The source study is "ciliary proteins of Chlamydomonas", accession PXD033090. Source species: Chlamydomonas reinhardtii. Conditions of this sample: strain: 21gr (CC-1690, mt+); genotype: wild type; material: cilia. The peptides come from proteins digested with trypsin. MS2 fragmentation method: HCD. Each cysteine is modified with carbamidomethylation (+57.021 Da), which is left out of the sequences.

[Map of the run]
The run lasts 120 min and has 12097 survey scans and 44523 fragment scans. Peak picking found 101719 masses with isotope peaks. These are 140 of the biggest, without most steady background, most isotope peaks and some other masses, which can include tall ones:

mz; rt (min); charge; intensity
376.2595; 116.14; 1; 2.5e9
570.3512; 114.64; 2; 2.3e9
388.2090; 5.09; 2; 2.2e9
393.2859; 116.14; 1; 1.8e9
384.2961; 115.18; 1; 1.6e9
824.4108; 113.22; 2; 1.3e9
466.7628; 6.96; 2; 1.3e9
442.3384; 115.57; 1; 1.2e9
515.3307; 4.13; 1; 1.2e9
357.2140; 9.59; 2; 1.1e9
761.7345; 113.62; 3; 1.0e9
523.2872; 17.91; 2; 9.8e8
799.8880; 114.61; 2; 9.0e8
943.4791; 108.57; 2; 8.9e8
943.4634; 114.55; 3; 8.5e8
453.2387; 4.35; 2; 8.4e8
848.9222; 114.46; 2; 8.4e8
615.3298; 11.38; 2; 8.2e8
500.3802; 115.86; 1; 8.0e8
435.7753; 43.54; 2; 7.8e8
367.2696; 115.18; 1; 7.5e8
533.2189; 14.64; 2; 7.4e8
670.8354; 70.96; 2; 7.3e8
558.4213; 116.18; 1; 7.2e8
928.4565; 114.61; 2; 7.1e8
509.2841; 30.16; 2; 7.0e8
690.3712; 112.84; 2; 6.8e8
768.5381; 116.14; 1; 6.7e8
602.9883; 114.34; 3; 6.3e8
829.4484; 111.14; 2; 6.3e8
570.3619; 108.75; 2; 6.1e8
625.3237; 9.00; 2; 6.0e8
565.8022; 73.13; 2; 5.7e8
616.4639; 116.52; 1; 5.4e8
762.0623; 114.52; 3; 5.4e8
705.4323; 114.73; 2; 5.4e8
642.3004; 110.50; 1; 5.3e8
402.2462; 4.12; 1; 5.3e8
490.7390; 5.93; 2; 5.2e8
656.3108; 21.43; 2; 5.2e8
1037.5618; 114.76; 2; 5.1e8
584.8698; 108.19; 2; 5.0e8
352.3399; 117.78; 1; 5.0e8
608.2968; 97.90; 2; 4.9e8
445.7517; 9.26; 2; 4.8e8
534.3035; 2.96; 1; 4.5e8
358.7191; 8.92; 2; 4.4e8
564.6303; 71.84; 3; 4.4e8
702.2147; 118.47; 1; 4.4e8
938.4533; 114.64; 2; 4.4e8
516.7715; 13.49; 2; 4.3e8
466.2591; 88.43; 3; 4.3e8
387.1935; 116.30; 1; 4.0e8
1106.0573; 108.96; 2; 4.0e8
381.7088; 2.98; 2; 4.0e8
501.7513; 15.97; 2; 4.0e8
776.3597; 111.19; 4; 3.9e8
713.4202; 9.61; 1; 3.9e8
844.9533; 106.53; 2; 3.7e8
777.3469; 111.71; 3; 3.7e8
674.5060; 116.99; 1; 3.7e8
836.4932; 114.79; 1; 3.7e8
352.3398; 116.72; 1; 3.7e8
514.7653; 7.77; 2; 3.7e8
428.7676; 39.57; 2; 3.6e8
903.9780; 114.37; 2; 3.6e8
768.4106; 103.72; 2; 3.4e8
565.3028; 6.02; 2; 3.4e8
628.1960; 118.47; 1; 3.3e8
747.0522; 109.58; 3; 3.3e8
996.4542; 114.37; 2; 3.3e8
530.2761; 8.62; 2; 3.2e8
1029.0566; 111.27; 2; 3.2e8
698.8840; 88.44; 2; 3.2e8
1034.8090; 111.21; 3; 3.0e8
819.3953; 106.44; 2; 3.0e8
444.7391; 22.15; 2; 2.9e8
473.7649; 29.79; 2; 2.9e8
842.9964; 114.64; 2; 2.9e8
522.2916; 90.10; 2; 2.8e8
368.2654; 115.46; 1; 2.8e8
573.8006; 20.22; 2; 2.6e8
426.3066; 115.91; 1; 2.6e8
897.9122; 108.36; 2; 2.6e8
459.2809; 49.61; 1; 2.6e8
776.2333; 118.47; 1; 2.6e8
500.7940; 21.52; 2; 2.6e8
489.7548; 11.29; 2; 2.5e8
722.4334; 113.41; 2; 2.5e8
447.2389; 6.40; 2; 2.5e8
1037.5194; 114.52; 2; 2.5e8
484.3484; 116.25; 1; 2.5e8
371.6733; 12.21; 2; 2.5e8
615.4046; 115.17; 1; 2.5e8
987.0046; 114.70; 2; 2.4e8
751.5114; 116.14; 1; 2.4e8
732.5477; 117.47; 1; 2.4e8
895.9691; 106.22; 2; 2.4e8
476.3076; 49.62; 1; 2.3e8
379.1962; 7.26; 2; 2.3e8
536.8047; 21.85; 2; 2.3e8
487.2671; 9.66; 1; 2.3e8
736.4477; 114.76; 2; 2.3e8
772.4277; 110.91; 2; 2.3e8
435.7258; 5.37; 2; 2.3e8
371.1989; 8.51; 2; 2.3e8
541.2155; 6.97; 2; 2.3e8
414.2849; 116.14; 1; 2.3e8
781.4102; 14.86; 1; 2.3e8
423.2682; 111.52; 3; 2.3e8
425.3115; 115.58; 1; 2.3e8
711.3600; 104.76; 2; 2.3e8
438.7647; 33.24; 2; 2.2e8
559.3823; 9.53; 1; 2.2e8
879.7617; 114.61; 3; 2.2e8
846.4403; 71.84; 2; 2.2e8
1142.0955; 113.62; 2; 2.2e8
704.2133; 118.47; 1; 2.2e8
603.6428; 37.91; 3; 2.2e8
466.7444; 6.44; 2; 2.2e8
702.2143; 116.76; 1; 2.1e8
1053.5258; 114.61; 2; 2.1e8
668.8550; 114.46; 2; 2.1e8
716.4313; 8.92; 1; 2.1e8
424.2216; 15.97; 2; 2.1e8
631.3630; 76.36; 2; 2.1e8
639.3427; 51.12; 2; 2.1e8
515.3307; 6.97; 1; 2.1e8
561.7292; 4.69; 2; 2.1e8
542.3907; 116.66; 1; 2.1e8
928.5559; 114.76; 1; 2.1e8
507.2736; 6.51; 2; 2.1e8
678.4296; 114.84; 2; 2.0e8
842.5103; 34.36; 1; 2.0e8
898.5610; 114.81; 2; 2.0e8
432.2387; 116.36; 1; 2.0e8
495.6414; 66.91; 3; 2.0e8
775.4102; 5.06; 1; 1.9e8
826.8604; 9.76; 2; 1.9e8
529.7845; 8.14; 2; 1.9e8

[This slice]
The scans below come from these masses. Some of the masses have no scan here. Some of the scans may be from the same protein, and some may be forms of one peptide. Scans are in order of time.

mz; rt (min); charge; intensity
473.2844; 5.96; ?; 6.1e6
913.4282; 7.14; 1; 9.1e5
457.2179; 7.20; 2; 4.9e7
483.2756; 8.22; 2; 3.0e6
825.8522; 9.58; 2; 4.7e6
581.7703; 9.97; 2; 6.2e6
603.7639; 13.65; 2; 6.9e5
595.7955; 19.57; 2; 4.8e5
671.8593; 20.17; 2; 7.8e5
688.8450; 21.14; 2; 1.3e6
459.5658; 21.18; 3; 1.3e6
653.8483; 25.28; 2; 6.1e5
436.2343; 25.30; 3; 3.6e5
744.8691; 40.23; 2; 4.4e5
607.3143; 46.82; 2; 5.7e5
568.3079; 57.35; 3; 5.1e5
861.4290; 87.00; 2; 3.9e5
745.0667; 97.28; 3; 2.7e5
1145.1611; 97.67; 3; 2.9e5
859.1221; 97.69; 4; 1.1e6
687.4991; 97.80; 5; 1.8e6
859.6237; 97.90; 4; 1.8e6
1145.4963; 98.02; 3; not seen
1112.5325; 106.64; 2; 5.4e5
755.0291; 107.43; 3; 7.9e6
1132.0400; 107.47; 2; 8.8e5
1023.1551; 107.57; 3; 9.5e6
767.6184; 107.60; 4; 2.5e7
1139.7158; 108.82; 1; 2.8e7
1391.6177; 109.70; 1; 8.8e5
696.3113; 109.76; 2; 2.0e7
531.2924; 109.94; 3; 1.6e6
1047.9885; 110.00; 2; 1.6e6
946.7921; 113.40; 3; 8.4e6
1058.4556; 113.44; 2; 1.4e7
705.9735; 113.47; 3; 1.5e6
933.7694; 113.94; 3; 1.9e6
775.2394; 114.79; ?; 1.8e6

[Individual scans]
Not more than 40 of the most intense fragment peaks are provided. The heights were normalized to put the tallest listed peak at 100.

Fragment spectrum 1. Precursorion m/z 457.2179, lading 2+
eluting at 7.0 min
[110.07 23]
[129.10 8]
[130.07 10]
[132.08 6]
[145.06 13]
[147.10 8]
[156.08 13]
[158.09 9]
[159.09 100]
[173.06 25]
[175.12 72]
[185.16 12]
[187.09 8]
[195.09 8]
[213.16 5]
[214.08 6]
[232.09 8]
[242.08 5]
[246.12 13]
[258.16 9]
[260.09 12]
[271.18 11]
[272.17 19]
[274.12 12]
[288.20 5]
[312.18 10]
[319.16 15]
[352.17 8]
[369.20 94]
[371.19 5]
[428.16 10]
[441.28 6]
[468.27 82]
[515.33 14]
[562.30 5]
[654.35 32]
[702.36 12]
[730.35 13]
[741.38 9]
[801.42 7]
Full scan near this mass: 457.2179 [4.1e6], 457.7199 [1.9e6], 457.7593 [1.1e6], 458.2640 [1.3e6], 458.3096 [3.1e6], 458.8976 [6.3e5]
Suggested sequence: DGSWVGHR, 99%
Source protein: Radial spoke protein 10 (RSP10, Q27YU4)
Identified fragments: 175.12 [y1] | 312.18 [y2] | 369.20 [y3] | 468.27 [y4] | 654.35 [y5] | 741.38 [y6] | 371.19 [y6(2+)] | 173.06 [b2] | 260.09 [b3] | 158.09 [y1-NH3] | 352.17 [y3-NH3] | 319.16 [y5-NH3(2+)] | 242.08 [b3-H2O] | 428.16 [b4-H2O] | 145.06 [a2] | 232.09 [a3] | 195.09 [internal GH] | 246.12 [internal SW-CO] | 274.12 [internal SW] | 110.07 [Imm-H] | 159.09 [Imm-W]

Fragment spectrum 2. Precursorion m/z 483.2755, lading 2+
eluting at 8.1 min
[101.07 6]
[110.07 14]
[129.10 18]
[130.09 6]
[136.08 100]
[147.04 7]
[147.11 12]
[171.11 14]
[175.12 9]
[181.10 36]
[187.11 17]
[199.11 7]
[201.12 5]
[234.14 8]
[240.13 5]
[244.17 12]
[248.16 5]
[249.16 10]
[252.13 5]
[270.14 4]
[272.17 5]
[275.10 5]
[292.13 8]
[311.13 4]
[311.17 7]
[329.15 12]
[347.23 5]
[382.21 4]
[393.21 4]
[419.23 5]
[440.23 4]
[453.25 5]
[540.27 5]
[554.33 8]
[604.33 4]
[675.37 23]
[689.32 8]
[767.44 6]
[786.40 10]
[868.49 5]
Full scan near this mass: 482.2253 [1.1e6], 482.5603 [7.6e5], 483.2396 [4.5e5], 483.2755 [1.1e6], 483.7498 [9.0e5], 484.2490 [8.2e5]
Suggested sequence: PTAAAPAAAPK, 99%
Source protein: Uncharacterized protein (CHLRE_16g658900v5, A0A2K3CTE7)
Identified fragments: 147.11 [y1] | 244.17 [y2] | 554.33 [y6] | 767.44 [y9] | 868.49 [y10] | 199.11 [b2] | 270.14 [b3] | 129.10 [y1-H2O] | 130.09 [y1-NH3] | 181.10 [b2-H2O] | 252.13 [b3-H2O] | 171.11 [a2] | 240.13 [internal AAP] | 311.17 [internal AAAP]

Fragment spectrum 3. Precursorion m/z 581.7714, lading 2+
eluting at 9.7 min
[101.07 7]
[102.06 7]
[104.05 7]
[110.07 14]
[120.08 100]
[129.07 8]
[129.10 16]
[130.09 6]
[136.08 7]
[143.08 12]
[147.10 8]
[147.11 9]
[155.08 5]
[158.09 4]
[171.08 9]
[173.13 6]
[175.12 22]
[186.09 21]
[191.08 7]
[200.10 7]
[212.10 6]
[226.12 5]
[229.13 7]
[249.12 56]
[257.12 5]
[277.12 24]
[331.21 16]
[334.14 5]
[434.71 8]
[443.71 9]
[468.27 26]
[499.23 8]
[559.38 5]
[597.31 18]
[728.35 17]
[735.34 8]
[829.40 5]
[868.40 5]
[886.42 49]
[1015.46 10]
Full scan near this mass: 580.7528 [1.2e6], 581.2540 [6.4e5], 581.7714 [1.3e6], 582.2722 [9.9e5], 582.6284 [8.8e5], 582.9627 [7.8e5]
Suggested sequence: FEGTMEHGVR, 99%
Source protein: Radial spoke protein 10 (RSP10, Q27YU4)
Identified fragments: 175.12 [y1] | 331.21 [y3] | 468.27 [y4] | 597.31 [y5] | 728.35 [y6] | 829.40 [y7] | 886.42 [y8] | 443.71 [y8(2+)] | 1015.46 [y9] | 277.12 [b2] | 334.14 [b3] | 158.09 [y1-NH3] | 868.40 [y8-H2O] | 434.71 [y8-H2O(2+)] | 499.23 [y9-H2O(2+)] | 249.12 [a2] | 102.06 [Imm-E] | 104.05 [Imm-M] | 110.07 [Imm-H] | 120.08 [Imm-F]

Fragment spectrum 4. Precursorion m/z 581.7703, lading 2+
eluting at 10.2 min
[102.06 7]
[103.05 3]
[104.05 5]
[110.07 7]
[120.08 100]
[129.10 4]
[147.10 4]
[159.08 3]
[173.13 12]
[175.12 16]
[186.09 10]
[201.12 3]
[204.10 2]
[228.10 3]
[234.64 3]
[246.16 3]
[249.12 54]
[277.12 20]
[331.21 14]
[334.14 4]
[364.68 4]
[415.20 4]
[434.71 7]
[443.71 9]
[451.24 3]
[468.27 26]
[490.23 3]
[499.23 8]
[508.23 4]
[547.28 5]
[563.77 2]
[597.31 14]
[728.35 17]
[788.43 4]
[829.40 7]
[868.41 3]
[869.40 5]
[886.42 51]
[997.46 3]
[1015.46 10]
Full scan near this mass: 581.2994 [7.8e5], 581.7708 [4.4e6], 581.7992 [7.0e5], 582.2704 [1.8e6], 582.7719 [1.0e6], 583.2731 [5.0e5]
The same precursor as scan 3. The peaks in common include that scan's y3, y4, y5, y6, y7, y8, y8(2+) and y9.
Suggested sequence: FEGTMEHGVR, 99%
Source protein: Radial spoke protein 10 (RSP10, Q27YU4)
Identified fragments: 175.12 [y1] | 331.21 [y3] | 468.27 [y4] | 597.31 [y5] | 728.35 [y6] | 364.68 [y6(2+)] | 829.40 [y7] | 415.20 [y7(2+)] | 886.42 [y8] | 443.71 [y8(2+)] | 1015.46 [y9] | 508.23 [y9(2+)] | 277.12 [b2] | 334.14 [b3] | 451.24 [y4-NH3] | 868.41 [y8-H2O] | 434.71 [y8-H2O(2+)] | 997.46 [y9-H2O] | 499.23 [y9-H2O(2+)] | 249.12 [a2] | 159.08 [internal GT] | 102.06 [Imm-E] | 104.05 [Imm-M] | 110.07 [Imm-H] | 120.08 [Imm-F]

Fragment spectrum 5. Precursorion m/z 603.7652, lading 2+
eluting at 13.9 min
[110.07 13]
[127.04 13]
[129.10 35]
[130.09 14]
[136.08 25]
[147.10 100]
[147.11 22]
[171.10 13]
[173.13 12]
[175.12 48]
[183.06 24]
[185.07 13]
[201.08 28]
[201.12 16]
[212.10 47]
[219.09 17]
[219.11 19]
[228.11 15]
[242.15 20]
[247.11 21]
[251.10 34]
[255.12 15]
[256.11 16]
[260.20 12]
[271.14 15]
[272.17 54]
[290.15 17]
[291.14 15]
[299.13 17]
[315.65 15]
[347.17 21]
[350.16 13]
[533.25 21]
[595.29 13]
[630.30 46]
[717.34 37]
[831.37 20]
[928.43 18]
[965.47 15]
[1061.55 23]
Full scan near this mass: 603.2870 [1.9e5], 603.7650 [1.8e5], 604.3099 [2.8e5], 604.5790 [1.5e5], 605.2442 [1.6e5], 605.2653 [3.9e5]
Suggested sequence: DYPNSPPTCR, 99%
Source protein: E2 ubiquitin-conjugating enzyme (CHLRE_12g546650v5, A8IYA3)
Identified fragments: 175.12 [y1] | 533.25 [y4] | 630.30 [y5] | 315.65 [y5(2+)] | 717.34 [y6] | 831.37 [y7] | 928.43 [y8] | 350.16 [y6-H2O(2+)] | 251.10 [a2] | 299.13 [internal PNS] | 136.08 [Imm-Y]

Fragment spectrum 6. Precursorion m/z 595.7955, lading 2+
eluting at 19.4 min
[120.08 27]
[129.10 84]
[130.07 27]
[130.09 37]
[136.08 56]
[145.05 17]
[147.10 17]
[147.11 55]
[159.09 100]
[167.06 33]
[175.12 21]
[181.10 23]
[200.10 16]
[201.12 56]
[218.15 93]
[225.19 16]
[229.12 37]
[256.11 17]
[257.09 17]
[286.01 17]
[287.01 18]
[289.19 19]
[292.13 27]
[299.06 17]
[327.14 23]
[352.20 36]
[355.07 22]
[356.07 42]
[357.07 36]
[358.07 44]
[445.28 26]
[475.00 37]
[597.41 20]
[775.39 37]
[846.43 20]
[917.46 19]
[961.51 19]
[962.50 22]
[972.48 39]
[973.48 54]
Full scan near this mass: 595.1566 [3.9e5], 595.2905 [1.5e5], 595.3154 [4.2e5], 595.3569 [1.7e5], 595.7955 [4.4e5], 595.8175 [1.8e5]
Suggested sequence: WSAAGTGN(+0.98)GVAAK, 95%
Source protein: Uncharacterized protein (CHLRE_16g658900v5, A0A2K3CTE7)
Identified fragments: 147.11 [y1] | 218.15 [y2] | 289.19 [y3] | 445.28 [y5] | 775.39 [y9] | 846.43 [y10] | 917.46 [y11] | 129.10 [y1-H2O] | 130.09 [y1-NH3] | 201.12 [y2-NH3] | 256.11 [b2-H2O] | 327.14 [b3-H2O] | 200.10 [internal AAG] | 159.09 [Imm-W]

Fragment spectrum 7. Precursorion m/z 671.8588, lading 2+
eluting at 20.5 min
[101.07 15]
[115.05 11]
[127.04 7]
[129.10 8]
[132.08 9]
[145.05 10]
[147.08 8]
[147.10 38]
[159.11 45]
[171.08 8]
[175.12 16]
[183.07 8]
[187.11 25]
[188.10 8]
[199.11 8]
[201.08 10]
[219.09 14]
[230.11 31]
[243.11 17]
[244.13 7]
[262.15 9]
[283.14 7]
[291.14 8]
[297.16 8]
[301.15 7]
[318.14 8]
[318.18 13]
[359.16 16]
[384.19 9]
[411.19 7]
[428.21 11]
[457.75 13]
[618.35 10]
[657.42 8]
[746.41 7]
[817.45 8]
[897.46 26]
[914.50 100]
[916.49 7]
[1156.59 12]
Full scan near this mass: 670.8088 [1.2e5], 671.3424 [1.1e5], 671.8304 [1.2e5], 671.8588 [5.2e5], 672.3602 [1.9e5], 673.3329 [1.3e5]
Suggested sequence: SVGGQPAQSGLVSR, 99%
Source protein: Uncharacterized protein (CHLRE_03g143827v5, A0A2K3DV21)
Identified fragments: 175.12 [y1] | 262.15 [y2] | 618.35 [y6] | 746.41 [y7] | 817.45 [y8] | 914.50 [y9] | 457.75 [y9(2+)] | 1156.59 [y12] | 187.11 [b2] | 244.13 [b3] | 301.15 [b4] | 283.14 [b4-H2O] | 411.19 [b5-H2O] | 159.11 [a2] | 115.05 [internal GG] | 243.11 [internal GGQ] | 297.16 [internal QPA] | 384.19 [internal PAQS] | 101.07 [Imm-Q]

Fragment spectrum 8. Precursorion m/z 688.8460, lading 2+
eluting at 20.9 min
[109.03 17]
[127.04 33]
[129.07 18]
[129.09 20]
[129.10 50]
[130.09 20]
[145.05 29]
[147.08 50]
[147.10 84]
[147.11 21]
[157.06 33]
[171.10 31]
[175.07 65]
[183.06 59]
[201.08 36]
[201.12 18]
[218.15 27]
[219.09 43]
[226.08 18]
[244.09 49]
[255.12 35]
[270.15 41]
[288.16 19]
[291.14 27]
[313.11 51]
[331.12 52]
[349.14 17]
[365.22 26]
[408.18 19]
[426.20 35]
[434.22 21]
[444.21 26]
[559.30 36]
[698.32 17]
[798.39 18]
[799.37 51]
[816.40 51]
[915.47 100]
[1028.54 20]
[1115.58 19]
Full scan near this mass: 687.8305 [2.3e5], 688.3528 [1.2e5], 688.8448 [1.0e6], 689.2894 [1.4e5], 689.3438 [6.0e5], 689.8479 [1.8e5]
Suggested sequence: SSSSLVQEGHFAK, 99%
Source protein: Radial spoke protein 10 (RSP10, Q27YU4)
Identified fragments: 147.11 [y1] | 218.15 [y2] | 365.22 [y3] | 559.30 [y5] | 816.40 [y7] | 915.47 [y8] | 1115.58 [y10] | 175.07 [b2] | 349.14 [b4] | 129.10 [y1-H2O] | 130.09 [y1-NH3] | 201.12 [y2-NH3] | 798.39 [y7-H2O] | 799.37 [y7-NH3] | 157.06 [b2-H2O] | 244.09 [b3-H2O] | 331.12 [b4-H2O] | 444.21 [b5-H2O] | 147.08 [a2] | 270.15 [internal SSL-H2O] | 288.16 [internal SSL]

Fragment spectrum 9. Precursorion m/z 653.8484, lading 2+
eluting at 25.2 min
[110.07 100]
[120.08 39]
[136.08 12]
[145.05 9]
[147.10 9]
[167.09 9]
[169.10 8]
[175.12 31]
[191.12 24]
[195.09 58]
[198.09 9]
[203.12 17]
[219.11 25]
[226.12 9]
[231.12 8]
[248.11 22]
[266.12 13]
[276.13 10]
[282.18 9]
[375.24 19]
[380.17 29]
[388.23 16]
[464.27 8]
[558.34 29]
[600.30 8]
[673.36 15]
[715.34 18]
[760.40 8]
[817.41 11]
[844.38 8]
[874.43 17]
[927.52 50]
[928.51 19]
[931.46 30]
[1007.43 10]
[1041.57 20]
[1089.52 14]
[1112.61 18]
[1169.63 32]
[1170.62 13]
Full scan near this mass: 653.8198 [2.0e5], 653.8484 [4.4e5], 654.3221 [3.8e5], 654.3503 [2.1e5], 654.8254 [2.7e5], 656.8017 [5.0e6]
Suggested sequence: HGANPQVLDVTR, 99%
Source protein: Uncharacterized protein (CHLRE_16g658900v5, A0A2K3CTE7)
Identified fragments: 175.12 [y1] | 375.24 [y3] | 927.52 [y8] | 464.27 [y8(2+)] | 1041.57 [y9] | 1112.61 [y10] | 1169.63 [y11] | 195.09 [b2] | 266.12 [b3] | 380.17 [b4] | 248.11 [b3-H2O] | 167.09 [a2] | 226.12 [internal PQ] | 110.07 [Imm-H]

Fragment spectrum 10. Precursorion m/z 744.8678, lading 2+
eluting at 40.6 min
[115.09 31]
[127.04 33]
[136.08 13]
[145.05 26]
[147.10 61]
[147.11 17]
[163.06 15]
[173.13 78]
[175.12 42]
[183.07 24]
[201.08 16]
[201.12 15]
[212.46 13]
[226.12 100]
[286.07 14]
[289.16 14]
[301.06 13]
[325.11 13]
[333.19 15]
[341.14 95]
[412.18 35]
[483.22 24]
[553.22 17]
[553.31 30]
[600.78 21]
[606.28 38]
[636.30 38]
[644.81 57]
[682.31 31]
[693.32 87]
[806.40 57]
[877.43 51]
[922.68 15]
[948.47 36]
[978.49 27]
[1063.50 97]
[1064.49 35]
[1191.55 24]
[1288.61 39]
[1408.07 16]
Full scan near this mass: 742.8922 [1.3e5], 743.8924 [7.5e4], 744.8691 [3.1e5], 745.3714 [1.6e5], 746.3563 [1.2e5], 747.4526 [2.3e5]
Suggested sequence: SLPQDAALSGSESAR, 99%
Source protein: Uncharacterized protein (CHLRE_03g143827v5, A0A2K3DV21)
Identified fragments: 175.12 [y1] | 333.19 [y3] | 606.28 [y6] | 693.32 [y7] | 806.40 [y8] | 877.43 [y9] | 948.47 [y10] | 1063.50 [y11] | 1191.55 [y12] | 1288.61 [y13] | 644.81 [y13(2+)] | 201.12 [b2] | 636.30 [y13-NH3(2+)] | 173.13 [a2] | 226.12 [internal PQ] | 341.14 [internal PQD] | 412.18 [internal PQDA] | 483.22 [internal PQDAA]

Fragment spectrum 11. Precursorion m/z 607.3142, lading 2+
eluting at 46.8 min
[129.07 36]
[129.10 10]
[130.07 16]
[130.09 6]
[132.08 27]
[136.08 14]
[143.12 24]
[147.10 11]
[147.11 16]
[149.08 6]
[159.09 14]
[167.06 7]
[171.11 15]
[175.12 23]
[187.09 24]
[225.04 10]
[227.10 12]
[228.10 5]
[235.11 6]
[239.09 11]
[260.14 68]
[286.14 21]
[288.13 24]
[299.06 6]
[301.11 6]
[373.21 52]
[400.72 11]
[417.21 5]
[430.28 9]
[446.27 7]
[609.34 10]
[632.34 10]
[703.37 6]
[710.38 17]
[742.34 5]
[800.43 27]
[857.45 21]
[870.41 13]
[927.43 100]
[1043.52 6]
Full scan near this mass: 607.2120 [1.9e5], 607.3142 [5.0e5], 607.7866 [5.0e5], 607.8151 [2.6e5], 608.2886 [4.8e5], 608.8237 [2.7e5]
Suggested sequence: GLDAGPASDAALR, 99%
Source protein: Uncharacterized protein (CHLRE_03g143827v5, A0A2K3DV21)
Identified fragments: 175.12 [y1] | 430.28 [y4] | 632.34 [y6] | 703.37 [y7] | 800.43 [y8] | 400.72 [y8(2+)] | 857.45 [y9] | 1043.52 [y11] | 171.11 [b2] | 286.14 [b3] | 143.12 [a2]
Likely co-fragmented peptide: TWGCTYTAVR (2+, m/z 607.79): 288.13 [b2] | 446.27 [y4] | 609.34 [y5] | 710.38 [y6] | 870.41 [y7] | 927.43 [y8]

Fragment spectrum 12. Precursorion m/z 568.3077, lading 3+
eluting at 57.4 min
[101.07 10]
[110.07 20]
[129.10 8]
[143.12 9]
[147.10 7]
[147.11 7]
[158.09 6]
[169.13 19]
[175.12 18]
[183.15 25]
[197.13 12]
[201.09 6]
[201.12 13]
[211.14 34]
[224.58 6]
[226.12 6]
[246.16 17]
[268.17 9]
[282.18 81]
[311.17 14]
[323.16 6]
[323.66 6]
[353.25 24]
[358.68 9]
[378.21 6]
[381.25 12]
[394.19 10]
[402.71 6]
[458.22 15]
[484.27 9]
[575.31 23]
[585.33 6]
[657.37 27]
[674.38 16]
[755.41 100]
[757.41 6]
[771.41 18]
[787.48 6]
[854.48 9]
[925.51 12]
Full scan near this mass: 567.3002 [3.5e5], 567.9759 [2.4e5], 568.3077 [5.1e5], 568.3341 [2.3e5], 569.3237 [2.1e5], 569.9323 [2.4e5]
Suggested sequence: DLHAAHAAQLVTVEAR via the M+1 peak, 99%
Source protein: Uncharacterized protein (CHLRE_03g143827v5, A0A2K3DV21)
Identified fragments: 175.12 [y1] | 246.16 [y2] | 575.31 [y5] | 674.38 [y6] | 787.48 [y7] | 323.16 [b6(2+)] | 358.68 [b7(2+)] | 394.19 [b8(2+)] | 458.22 [b9(2+)] | 158.09 [y1-NH3] | 201.12 [a2] | 101.07 [Imm-Q] | 110.07 [Imm-H] | 323.66 [b6(2+) 13C]

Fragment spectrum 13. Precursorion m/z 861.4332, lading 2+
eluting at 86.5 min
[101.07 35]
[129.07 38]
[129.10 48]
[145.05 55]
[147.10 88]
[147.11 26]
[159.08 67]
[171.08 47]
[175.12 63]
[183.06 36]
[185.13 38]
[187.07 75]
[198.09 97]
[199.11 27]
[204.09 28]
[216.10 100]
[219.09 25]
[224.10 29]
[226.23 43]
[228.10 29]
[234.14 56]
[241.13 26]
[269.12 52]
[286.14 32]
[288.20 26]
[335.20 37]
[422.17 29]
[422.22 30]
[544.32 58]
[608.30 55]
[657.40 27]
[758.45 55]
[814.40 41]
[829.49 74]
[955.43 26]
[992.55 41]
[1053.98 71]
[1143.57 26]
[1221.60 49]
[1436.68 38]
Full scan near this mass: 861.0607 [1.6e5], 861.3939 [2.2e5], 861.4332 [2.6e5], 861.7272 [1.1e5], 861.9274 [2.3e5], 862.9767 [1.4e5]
Suggested sequence: DAVNTDNYATIQQLR, 90%
Source protein: Uncharacterized protein (CHLRE_03g143827v5, A0A2K3DV21)
Identified fragments: 175.12 [y1] | 288.20 [y2] | 544.32 [y4] | 657.40 [y5] | 758.45 [y6] | 829.49 [y7] | 992.55 [y8] | 187.07 [b2] | 286.14 [b3] | 159.08 [a2] | 101.07 [Imm-Q]

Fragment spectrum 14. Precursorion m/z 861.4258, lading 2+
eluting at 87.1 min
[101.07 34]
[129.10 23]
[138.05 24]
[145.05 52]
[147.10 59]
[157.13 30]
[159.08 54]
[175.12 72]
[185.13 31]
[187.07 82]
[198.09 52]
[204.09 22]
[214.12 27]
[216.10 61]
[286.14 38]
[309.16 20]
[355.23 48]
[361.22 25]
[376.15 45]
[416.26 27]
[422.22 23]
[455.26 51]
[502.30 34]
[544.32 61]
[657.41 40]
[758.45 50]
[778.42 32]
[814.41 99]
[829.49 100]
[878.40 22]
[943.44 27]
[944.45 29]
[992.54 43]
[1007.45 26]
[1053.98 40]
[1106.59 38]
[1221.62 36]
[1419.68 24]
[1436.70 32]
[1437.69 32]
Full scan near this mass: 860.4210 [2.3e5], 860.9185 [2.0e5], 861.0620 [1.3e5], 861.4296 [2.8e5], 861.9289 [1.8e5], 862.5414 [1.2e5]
The same precursor as scan 13. Shared peaks include that scan's b2, b3, y1, y4, y5, y6, y7 and y8.
Suggested sequence: DAVNTDNYATIQQLR, 99%
Source protein: Uncharacterized protein (CHLRE_03g143827v5, A0A2K3DV21)
Identified fragments: 175.12 [y1] | 416.26 [y3] | 544.32 [y4] | 657.41 [y5] | 758.45 [y6] | 829.49 [y7] | 992.54 [y8] | 1106.59 [y9] | 1221.62 [y10] | 1436.70 [y12] | 187.07 [b2] | 286.14 [b3] | 1419.68 [y12-NH3] | 159.08 [a2] | 198.09 [internal NT-H2O] | 214.12 [internal VN] | 216.10 [internal NT] | 101.07 [Imm-Q]

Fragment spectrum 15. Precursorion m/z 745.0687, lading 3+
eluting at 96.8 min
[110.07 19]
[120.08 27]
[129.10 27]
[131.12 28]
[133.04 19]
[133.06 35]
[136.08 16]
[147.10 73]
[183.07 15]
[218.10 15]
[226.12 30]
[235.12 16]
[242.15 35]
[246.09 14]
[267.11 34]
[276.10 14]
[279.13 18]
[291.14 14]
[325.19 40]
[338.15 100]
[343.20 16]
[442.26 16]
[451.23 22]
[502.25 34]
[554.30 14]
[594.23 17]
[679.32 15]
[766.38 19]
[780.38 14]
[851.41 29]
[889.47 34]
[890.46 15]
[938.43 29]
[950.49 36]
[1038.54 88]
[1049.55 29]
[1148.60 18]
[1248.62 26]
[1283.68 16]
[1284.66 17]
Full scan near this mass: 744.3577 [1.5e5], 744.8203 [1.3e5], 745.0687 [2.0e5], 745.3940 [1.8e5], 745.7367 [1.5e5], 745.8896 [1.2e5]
Suggested sequence: PGAGGGVGAAALAPSPLPHTPAGGPR, 60%
Source protein: Uncharacterized protein (CHLRE_16g658900v5, A0A2K3CTE7), if the peptide is right
Identified fragments: 554.30 [y6] | 889.47 [y9] | 1283.68 [y13] | 226.12 [b3] | 766.38 [b11] | 950.49 [b13] | 110.07 [Imm-H]

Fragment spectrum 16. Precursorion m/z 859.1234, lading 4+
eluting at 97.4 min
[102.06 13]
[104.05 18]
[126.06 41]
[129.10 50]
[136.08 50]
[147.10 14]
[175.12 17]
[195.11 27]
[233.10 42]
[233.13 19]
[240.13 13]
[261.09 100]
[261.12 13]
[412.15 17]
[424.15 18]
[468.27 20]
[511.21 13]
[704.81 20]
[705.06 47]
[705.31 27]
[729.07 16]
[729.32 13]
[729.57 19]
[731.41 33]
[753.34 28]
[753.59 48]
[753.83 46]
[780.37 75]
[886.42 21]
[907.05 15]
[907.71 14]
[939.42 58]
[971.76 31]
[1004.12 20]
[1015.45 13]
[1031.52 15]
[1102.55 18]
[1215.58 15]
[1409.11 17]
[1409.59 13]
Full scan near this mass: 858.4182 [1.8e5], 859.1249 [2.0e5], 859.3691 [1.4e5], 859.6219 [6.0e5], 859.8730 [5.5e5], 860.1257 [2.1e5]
Compared with scan 3, this peptide measures about 2270.94 Da heavier. Shared peaks include scan 3's y1, y4, y8 and y9.
Suggested sequence: MEYPPPPMGEDDEEEKPGDKFEGTMEHGVR, 90%
Source protein: Radial spoke protein 10 (RSP10, Q27YU4)
Identified fragments: 175.12 [y1] | 468.27 [y4] | 886.42 [y8] | 1015.45 [y9] | 780.37 [y14(2+)] | 907.05 [y24(3+)] | 939.42 [y25(3+)] | 971.76 [y26(3+)] | 1004.12 [y27(3+)] | 753.34 [y27(4+)] | 261.09 [b2] | 424.15 [b3] | 233.10 [a2] | 195.11 [internal PP] | 233.13 [internal YP-CO] | 261.12 [internal YP] | 102.06 [Imm-E] | 104.05 [Imm-M] | 136.08 [Imm-Y] | 753.59 [y27(4+) 13C] | 753.83 [y27(4+) 13C2]

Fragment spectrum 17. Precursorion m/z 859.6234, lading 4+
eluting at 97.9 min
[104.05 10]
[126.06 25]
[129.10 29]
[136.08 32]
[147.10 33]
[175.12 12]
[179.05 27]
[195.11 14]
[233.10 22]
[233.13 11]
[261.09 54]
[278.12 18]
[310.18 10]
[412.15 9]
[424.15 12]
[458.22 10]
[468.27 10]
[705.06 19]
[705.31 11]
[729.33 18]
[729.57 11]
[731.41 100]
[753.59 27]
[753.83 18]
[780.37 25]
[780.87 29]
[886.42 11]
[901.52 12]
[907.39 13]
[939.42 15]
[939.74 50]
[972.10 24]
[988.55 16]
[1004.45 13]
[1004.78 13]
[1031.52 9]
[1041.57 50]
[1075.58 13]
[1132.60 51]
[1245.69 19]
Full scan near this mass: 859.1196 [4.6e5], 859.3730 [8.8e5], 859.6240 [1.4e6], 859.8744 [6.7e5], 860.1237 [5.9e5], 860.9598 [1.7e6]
Suggested sequence: MEYPPPPMGEDDEEEKPGDKFEGTMEHGVR via the M+2 peak, 60%
Source protein: Radial spoke protein 10 (RSP10, Q27YU4), if the peptide is right
Identified fragments: 175.12 [y1] | 468.27 [y4] | 886.42 [y8] | 780.37 [y14(2+)] | 939.42 [y25(3+)] | 261.09 [b2] | 424.15 [b3] | 233.10 [a2] | 104.05 [Imm-M] | 136.08 [Imm-Y] | 780.87 [y14(2+) 13C] | 939.74 [y25(3+) 13C]

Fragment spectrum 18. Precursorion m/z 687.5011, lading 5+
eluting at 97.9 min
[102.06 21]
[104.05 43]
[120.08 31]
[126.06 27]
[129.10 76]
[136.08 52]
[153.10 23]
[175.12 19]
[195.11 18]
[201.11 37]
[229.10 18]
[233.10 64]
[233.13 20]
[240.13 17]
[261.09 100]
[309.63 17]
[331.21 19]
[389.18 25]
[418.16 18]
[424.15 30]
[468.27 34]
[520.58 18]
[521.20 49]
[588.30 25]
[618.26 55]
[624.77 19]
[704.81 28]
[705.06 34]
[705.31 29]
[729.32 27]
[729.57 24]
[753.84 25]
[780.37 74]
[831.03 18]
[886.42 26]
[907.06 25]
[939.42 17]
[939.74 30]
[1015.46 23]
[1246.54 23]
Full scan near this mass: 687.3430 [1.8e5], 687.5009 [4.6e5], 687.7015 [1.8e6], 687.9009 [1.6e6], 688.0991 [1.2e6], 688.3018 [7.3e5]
Same neutral mass as scan 16, in a different charge state. Recurring here: scan 16's b2, b3, y1, y4, y8, y9, y14(2+) and y24(3+).
Suggested sequence: MEYPPPPMGEDDEEEKPGDKFEGTMEHGVR, 90%
Source protein: Radial spoke protein 10 (RSP10, Q27YU4)
Identified fragments: 175.12 [y1] | 331.21 [y3] | 468.27 [y4] | 886.42 [y8] | 1015.46 [y9] | 780.37 [y14(2+)] | 520.58 [y14(3+)] | 831.03 [y22(3+)] | 907.06 [y24(3+)] | 261.09 [b2] | 424.15 [b3] | 521.20 [b4] | 618.26 [b5] | 233.10 [a2] | 195.11 [internal PP] | 201.11 [internal PM-CO] | 229.10 [internal PM] | 102.06 [Imm-E] | 104.05 [Imm-M] | 120.08 [Imm-F] | 136.08 [Imm-Y]

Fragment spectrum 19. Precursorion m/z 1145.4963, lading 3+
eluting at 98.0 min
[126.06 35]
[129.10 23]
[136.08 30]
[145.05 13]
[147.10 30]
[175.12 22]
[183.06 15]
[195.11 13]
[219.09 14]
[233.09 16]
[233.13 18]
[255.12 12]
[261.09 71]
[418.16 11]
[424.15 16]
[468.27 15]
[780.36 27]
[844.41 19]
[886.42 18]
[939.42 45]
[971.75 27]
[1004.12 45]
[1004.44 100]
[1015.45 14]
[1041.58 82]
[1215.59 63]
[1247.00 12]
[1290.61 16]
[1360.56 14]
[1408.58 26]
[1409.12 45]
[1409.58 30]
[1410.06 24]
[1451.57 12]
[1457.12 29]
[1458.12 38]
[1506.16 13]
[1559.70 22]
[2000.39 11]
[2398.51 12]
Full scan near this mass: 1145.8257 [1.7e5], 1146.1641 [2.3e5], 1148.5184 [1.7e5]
Suggested sequence: MEYPPPPMGEDDEEEKPGDKFEGTMEHGVR via the M+1 peak, 90%
Source protein: Radial spoke protein 10 (RSP10, Q27YU4)
Identified fragments: 175.12 [y1] | 468.27 [y4] | 886.42 [y8] | 1015.45 [y9] | 1290.61 [y11] | 1559.70 [y14] | 780.36 [y14(2+)] | 844.41 [y15(2+)] | 1408.58 [y25(2+)] | 1457.12 [y26(2+)] | 261.09 [b2] | 424.15 [b3] | 1410.06 [b25-H2O(2+)] | 233.09 [a2] | 136.08 [Imm-Y]

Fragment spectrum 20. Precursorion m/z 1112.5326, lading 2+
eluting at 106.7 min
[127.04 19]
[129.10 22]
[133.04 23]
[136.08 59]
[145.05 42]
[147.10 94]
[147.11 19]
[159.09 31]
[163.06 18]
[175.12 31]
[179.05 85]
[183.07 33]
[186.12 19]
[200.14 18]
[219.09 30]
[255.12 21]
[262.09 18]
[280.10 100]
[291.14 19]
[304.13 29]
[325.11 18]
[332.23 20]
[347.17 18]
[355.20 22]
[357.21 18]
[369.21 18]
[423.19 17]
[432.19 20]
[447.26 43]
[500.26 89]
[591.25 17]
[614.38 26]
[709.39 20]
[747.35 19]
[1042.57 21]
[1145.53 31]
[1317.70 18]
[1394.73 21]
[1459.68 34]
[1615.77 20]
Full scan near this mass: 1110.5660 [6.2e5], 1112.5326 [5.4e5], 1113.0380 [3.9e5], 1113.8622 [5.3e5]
Suggested sequence: GTYTWGVSGAVYTGDYVN(+0.98)GKK, 90%
Source protein: Radial spoke protein 10 (RSP10, Q27YU4)
Identified fragments: 147.11 [y1] | 332.23 [y3] | 447.26 [y4] | 709.39 [y6] | 1145.53 [y10] | 1459.68 [y14] | 1615.77 [y16] | 423.19 [b4] | 129.10 [y1-H2O] | 304.13 [b3-H2O] | 591.25 [b5-H2O] | 747.35 [b7-H2O] | 136.08 [Imm-Y] | 159.09 [Imm-W]

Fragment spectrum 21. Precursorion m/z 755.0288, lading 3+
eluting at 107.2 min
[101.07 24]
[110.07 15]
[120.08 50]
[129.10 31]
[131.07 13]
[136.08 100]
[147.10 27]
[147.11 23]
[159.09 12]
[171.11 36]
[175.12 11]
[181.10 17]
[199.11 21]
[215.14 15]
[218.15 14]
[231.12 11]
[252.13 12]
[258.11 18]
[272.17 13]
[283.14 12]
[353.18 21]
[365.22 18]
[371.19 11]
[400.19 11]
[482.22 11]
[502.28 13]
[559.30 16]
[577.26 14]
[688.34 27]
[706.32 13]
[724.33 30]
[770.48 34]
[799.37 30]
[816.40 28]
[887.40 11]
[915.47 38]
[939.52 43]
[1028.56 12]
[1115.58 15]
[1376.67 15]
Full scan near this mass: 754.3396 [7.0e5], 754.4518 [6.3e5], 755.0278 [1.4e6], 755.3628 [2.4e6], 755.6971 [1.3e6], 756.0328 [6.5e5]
Against scan 8, this peptide measures about 886.39 Da heavier. The peaks in common include scan 8's y1, y2, y3, y5, y7, y8 and y10.
Suggested sequence: PTAGSYFYSSSSLVQEGHFAK, 99%
Source protein: Radial spoke protein 10 (RSP10, Q27YU4)
Identified fragments: 147.11 [y1] | 218.15 [y2] | 365.22 [y3] | 502.28 [y4] | 559.30 [y5] | 688.34 [y6] | 816.40 [y7] | 915.47 [y8] | 1028.56 [y9] | 1115.58 [y10] | 1376.67 [y13] | 199.11 [b2] | 577.26 [b6] | 724.33 [b7] | 887.40 [b8] | 129.10 [y1-H2O] | 799.37 [y7-NH3] | 400.19 [y7-NH3(2+)] | 181.10 [b2-H2O] | 252.13 [b3-H2O] | 706.32 [b7-H2O] | 171.11 [a2] | 258.11 [internal QE] | 101.07 [Imm-Q] | 110.07 [Imm-H] | 120.08 [Imm-F] | 136.08 [Imm-Y]

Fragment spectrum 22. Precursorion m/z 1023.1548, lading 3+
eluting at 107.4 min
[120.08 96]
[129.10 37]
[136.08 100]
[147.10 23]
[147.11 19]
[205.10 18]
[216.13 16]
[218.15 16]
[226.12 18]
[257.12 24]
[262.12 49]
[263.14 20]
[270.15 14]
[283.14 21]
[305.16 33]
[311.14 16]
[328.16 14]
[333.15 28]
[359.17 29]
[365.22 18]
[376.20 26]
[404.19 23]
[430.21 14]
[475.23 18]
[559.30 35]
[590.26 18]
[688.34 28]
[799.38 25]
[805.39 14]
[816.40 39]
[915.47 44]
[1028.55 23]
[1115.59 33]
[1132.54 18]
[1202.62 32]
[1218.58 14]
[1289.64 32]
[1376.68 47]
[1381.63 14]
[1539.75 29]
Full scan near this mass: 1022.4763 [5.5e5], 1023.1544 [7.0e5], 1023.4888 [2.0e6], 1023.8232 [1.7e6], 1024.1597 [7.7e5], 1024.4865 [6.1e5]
Compared with scan 21, this peptide measures about 804.38 Da heavier. Shared peaks include that scan's y3, y5, y6, y7, y8, y9, y10 and y13. Moved by the same mass: scan 21's b6 to 1381.63 (b15 here).
Suggested sequence: FGGAAADSKPTAGSYFYSSSSLVQEGHFAK, 99%
Source protein: Radial spoke protein 10 (RSP10, Q27YU4)
Identified fragments: 147.11 [y1] | 218.15 [y2] | 365.22 [y3] | 559.30 [y5] | 688.34 [y6] | 816.40 [y7] | 915.47 [y8] | 1028.55 [y9] | 1115.59 [y10] | 1202.62 [y11] | 1289.64 [y12] | 1376.68 [y13] | 1539.75 [y14] | 205.10 [b2] | 262.12 [b3] | 333.15 [b4] | 404.19 [b5] | 475.23 [b6] | 590.26 [b7] | 805.39 [b9] | 1218.58 [b14] | 1381.63 [b15] | 129.10 [y1-H2O] | 799.38 [y7-NH3] | 305.16 [a4] | 376.20 [a5] | 216.13 [internal SK] | 257.12 [internal GGAA] | 270.15 [internal PTA] | 283.14 [internal YF-CO] | 311.14 [internal YF] | 120.08 [Imm-F] | 136.08 [Imm-Y]

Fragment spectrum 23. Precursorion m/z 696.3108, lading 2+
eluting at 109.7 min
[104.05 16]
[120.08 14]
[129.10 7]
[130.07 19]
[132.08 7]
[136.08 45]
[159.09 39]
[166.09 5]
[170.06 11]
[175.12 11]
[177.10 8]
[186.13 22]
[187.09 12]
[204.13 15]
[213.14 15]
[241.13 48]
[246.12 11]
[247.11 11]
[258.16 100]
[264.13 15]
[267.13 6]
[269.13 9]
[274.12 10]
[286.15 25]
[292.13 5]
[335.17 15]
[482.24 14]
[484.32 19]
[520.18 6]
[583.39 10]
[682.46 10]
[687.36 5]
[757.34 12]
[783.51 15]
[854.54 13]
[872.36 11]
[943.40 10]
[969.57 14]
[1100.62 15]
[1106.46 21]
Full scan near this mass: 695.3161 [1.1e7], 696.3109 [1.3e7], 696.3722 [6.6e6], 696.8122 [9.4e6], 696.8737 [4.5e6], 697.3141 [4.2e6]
Suggested sequence: WVYADGSMFMGK, 99%
Source protein: Radial spoke protein 10 (RSP10, Q27YU4)
Identified fragments: 204.13 [y2] | 335.17 [y3] | 482.24 [y4] | 757.34 [y7] | 872.36 [y8] | 943.40 [y9] | 1106.46 [y10] | 286.15 [b2] | 129.10 [y1-H2O] | 258.16 [a2] | 104.05 [Imm-M] | 120.08 [Imm-F] | 136.08 [Imm-Y] | 159.09 [Imm-W]
Likely co-fragmented peptide: QYMDATVVPVLR (2+, m/z 696.37): 175.12 [y1] | 292.13 [b2] | 484.32 [y4] | 583.39 [y5] | 682.46 [y6] | 783.51 [y7] | 854.54 [y8] | 969.57 [y9] | 1100.62 [y10]

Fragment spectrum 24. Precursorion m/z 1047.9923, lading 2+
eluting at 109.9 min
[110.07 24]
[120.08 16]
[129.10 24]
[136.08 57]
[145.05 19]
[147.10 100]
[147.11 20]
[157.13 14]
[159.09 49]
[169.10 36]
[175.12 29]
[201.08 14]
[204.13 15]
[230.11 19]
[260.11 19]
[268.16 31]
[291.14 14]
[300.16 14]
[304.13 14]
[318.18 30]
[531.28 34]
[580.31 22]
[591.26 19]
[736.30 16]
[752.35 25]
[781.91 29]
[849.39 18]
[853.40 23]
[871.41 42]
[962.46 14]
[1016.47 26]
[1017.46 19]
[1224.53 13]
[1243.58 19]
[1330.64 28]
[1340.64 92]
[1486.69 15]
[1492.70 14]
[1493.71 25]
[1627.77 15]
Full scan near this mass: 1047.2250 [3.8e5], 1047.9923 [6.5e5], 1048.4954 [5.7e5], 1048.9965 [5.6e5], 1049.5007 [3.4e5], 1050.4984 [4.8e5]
Against scan 20, the neutral mass is about 129.08 Da lighter. Recurring here: that scan's y1. Shifted by that mass: that scan's y4 to 318.18 (y3 here), y6 to 580.31 (y5 here), y10 to 1016.47 (y9 here), y16 to 1486.69 (y15 here).
Suggested sequence: GTYTWGVSGAVYTGDYVNGK, 99%
Source protein: Radial spoke protein 10 (RSP10, Q27YU4)
Identified fragments: 147.11 [y1] | 204.13 [y2] | 318.18 [y3] | 580.31 [y5] | 752.35 [y7] | 853.40 [y8] | 1016.47 [y9] | 1243.58 [y12] | 1330.64 [y13] | 1486.69 [y15] | 129.10 [y1-H2O] | 304.13 [b3-H2O] | 591.26 [b5-H2O] | 136.08 [Imm-Y] | 159.09 [Imm-W]

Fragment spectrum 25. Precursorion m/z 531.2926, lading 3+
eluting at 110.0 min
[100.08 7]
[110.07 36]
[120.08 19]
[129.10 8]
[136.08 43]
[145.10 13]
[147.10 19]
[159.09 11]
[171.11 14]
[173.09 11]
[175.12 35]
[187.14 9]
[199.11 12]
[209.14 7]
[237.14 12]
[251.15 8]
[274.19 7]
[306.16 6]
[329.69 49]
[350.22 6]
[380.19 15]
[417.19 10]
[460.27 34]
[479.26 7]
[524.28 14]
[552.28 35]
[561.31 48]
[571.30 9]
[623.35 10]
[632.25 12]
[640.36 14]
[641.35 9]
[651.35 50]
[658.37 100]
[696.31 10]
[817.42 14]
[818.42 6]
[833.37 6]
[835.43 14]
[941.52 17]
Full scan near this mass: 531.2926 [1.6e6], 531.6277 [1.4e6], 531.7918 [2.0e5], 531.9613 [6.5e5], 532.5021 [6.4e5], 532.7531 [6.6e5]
Suggested sequence: ATELHVPSVPTWVR, 99%
Source protein: Uncharacterized protein (CHLRE_16g658900v5, A0A2K3CTE7)
Identified fragments: 175.12 [y1] | 274.19 [y2] | 460.27 [y3] | 561.31 [y4] | 658.37 [y5] | 329.69 [y5(2+)] | 941.52 [y8] | 173.09 [b2] | 552.28 [b5] | 651.35 [b6] | 835.43 [b8] | 640.36 [y5-H2O] | 817.42 [b8-H2O] | 145.10 [a2] | 524.28 [a5] | 623.35 [a6] | 171.11 [internal PT-CO] | 199.11 [internal PT] | 209.14 [internal HV-CO] | 237.14 [internal HV] | 251.15 [internal LH] | 350.22 [internal LHV] | 380.19 [internal ELH] | 479.26 [internal ELHV] | 110.07 [Imm-H] | 159.09 [Imm-W]

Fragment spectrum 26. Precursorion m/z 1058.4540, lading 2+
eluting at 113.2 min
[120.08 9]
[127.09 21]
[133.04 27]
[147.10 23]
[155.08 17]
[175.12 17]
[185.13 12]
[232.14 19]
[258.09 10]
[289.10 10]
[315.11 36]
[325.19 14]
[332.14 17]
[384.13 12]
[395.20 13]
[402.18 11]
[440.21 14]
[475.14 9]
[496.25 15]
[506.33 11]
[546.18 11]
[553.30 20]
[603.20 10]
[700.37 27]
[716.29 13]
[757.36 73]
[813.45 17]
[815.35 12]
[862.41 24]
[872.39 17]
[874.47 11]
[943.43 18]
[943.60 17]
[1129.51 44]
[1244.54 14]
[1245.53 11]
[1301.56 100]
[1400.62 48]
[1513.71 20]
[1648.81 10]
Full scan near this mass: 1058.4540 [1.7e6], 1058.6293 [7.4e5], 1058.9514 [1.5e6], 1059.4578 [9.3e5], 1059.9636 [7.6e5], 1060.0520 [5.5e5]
Suggested sequence: GPCCQLVGDWADGGFTYGR, 99%
Source protein: Radial spoke protein 10 (RSP10, Q27YU4)
Identified fragments: 175.12 [y1] | 232.14 [y2] | 395.20 [y3] | 496.25 [y4] | 757.36 [y7] | 943.43 [y9] | 1129.51 [y10] | 1301.56 [y12] | 1400.62 [y13] | 1513.71 [y14] | 155.08 [b2] | 315.11 [b3] | 475.14 [b4] | 603.20 [b5] | 716.29 [b6] | 815.35 [b7] | 127.09 [a2] | 258.09 [internal PC] | 289.10 [internal CQ] | 402.18 [internal CQL] | 546.18 [internal PCCQ] | 120.08 [Imm-F] | 133.04 [Imm-C(cam)]

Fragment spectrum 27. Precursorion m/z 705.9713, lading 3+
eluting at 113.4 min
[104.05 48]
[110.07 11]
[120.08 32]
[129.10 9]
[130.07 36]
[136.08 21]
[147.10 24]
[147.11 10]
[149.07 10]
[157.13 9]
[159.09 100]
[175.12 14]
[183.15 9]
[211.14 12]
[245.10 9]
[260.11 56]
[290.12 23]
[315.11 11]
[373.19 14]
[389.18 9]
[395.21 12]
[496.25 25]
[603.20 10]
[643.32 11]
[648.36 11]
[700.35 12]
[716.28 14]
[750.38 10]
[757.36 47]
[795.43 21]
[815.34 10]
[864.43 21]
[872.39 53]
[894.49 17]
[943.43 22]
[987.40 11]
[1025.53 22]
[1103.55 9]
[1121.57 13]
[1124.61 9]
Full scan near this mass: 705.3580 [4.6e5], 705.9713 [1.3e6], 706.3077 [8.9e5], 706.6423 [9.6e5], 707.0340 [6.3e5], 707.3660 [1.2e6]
Same neutral mass as scan 26, in a different charge state and at about the same time. Shared peaks include scan 26's b3, b5, b6, y1, y3, y4, y7 and y9.
Suggested sequence: GPCCQLVGDWADGGFTYGR, 99%
Source protein: Radial spoke protein 10 (RSP10, Q27YU4)
Identified fragments: 175.12 [y1] | 395.21 [y3] | 496.25 [y4] | 643.32 [y5] | 700.35 [y6] | 757.36 [y7] | 943.43 [y9] | 315.11 [b3] | 603.20 [b5] | 716.28 [b6] | 872.39 [b8] | 987.40 [b9] | 120.08 [Imm-F] | 136.08 [Imm-Y] | 159.09 [Imm-W]

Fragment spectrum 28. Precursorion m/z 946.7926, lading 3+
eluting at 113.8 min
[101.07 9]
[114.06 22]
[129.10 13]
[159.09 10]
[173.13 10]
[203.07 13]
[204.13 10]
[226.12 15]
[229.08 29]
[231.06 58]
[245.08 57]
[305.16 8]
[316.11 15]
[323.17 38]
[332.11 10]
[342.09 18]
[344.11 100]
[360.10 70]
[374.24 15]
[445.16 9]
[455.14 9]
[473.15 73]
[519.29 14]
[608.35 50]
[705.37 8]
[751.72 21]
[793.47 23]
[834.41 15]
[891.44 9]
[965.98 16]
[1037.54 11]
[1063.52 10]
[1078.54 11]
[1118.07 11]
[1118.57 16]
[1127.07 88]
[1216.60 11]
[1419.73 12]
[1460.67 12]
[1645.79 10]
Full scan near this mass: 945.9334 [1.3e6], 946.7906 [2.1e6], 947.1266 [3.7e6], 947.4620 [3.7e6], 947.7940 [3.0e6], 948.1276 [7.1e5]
Suggested sequence: (+42.01)-ADDELPPQPVWEGPLDEDGKPHGLGK, 99%
Source protein: Radial spoke protein 10 (RSP10, Q27YU4)
Identified fragments: 204.13 [y2] | 374.24 [y4] | 608.35 [y6] | 793.47 [y8] | 1037.54 [y10] | 1419.73 [y14] | 965.98 [y18(2+)] | 1078.54 [y20(2+)] | 1127.07 [y21(2+)] | 114.06 [b1] | 229.08 [b2] | 344.11 [b3] | 473.15 [b4] | 129.10 [y1-H2O] | 1118.07 [y21-H2O(2+)] | 455.14 [b4-H2O] | 316.11 [a3] | 445.16 [a4] | 203.07 [internal DD-CO] | 226.12 [internal PQ] | 231.06 [internal DD] | 245.08 [internal DE] | 323.17 [internal PPQ] | 342.09 [internal DDE-H2O] | 360.10 [internal DDE] | 519.29 [internal PPQPV] | 705.37 [internal PPQPVW] | 101.07 [Imm-Q] | 159.09 [Imm-W] | 1118.57 [y21-H2O(2+) 13C]

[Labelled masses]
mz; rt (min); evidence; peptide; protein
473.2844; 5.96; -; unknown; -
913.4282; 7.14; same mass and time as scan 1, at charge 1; DGSWVGHR; RSP10
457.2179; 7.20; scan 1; DGSWVGHR; RSP10
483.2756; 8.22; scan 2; PTAAAPAAAPK; Uncharacterized protein (A0A2K3CTE7)
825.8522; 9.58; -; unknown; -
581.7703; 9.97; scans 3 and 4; FEGTMEHGVR; RSP10
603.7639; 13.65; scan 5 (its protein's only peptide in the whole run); DYPNSPPTCR; E2 ubiquitin-conjugating enzyme (A8IYA3) (rests on one peptide)
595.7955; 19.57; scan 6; WSAAGTGN(+0.98)GVAAK; Uncharacterized protein (A0A2K3CTE7)
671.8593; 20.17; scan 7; SVGGQPAQSGLVSR; Uncharacterized protein (A0A2K3DV21)
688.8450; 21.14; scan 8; SSSSLVQEGHFAK; RSP10
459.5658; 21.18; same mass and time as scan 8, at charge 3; SSSSLVQEGHFAK; RSP10
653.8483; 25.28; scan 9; HGANPQVLDVTR; Uncharacterized protein (A0A2K3CTE7)
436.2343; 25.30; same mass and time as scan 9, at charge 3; HGANPQVLDVTR; Uncharacterized protein (A0A2K3CTE7)
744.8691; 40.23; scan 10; SLPQDAALSGSESAR; Uncharacterized protein (A0A2K3DV21)
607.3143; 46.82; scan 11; GLDAGPASDAALR; Uncharacterized protein (A0A2K3DV21)
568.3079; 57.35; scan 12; DLHAAHAAQLVTVEAR via the M+1 peak; Uncharacterized protein (A0A2K3DV21)
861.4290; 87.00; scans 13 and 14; DAVNTDNYATIQQLR; Uncharacterized protein (A0A2K3DV21)
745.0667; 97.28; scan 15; PGAGGGVGAAALAPSPLPHTPAGGPR (uncertain); Uncharacterized protein (A0A2K3CTE7), if the peptide is right
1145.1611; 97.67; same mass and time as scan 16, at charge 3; MEYPPPPMGEDDEEEKPGDKFEGTMEHGVR; RSP10
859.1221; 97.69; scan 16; MEYPPPPMGEDDEEEKPGDKFEGTMEHGVR; RSP10
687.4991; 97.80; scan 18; MEYPPPPMGEDDEEEKPGDKFEGTMEHGVR; RSP10
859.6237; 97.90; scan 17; MEYPPPPMGEDDEEEKPGDKFEGTMEHGVR via the M+2 peak (uncertain); RSP10, if the peptide is right
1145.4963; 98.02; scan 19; MEYPPPPMGEDDEEEKPGDKFEGTMEHGVR via the M+1 peak; RSP10
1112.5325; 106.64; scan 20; GTYTWGVSGAVYTGDYVN(+0.98)GKK; RSP10
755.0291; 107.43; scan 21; PTAGSYFYSSSSLVQEGHFAK; RSP10
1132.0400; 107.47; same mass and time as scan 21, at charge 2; PTAGSYFYSSSSLVQEGHFAK; RSP10
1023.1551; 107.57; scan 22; FGGAAADSKPTAGSYFYSSSSLVQEGHFAK; RSP10
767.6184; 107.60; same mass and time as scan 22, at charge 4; FGGAAADSKPTAGSYFYSSSSLVQEGHFAK; RSP10
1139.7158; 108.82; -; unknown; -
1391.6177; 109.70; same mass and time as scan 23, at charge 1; WVYADGSMFMGK; RSP10
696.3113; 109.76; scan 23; WVYADGSMFMGK; RSP10
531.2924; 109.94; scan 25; ATELHVPSVPTWVR; Uncharacterized protein (A0A2K3CTE7)
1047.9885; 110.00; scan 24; GTYTWGVSGAVYTGDYVNGK; RSP10
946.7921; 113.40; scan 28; (+42.01)-ADDELPPQPVWEGPLDEDGKPHGLGK; RSP10
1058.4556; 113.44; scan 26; GPCCQLVGDWADGGFTYGR; RSP10
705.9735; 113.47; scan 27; GPCCQLVGDWADGGFTYGR; RSP10
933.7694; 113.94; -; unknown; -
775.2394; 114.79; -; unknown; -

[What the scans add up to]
- Scans 1, 3, 4, 8, 16, 18, 19, 20, 21, 22, 23, 24, 26, 27 and 28: 11 peptides of Radial spoke protein 10 (RSP10, Q27YU4). These scans cover residues 2-57, 61-81 and 137-205 of its 216 residues. Scan 17 may belong here too.
- Scans 2, 6, 9 and 25: 4 peptides of Uncharacterized protein (CHLRE_16g658900v5, A0A2K3CTE7). These scans cover residues 274-286, 492-503, 574-584 and 1781-1794 of its 2068 residues. Scan 15 may belong here too.
- Scans 7, 10, 11, 12, 13 and 14: 5 peptides of Uncharacterized protein (CHLRE_03g143827v5, A0A2K3DV21). These scans cover residues 112-126, 949-964, 1072-1086, 1415-1428 and 1535-1547 of its 1706 residues.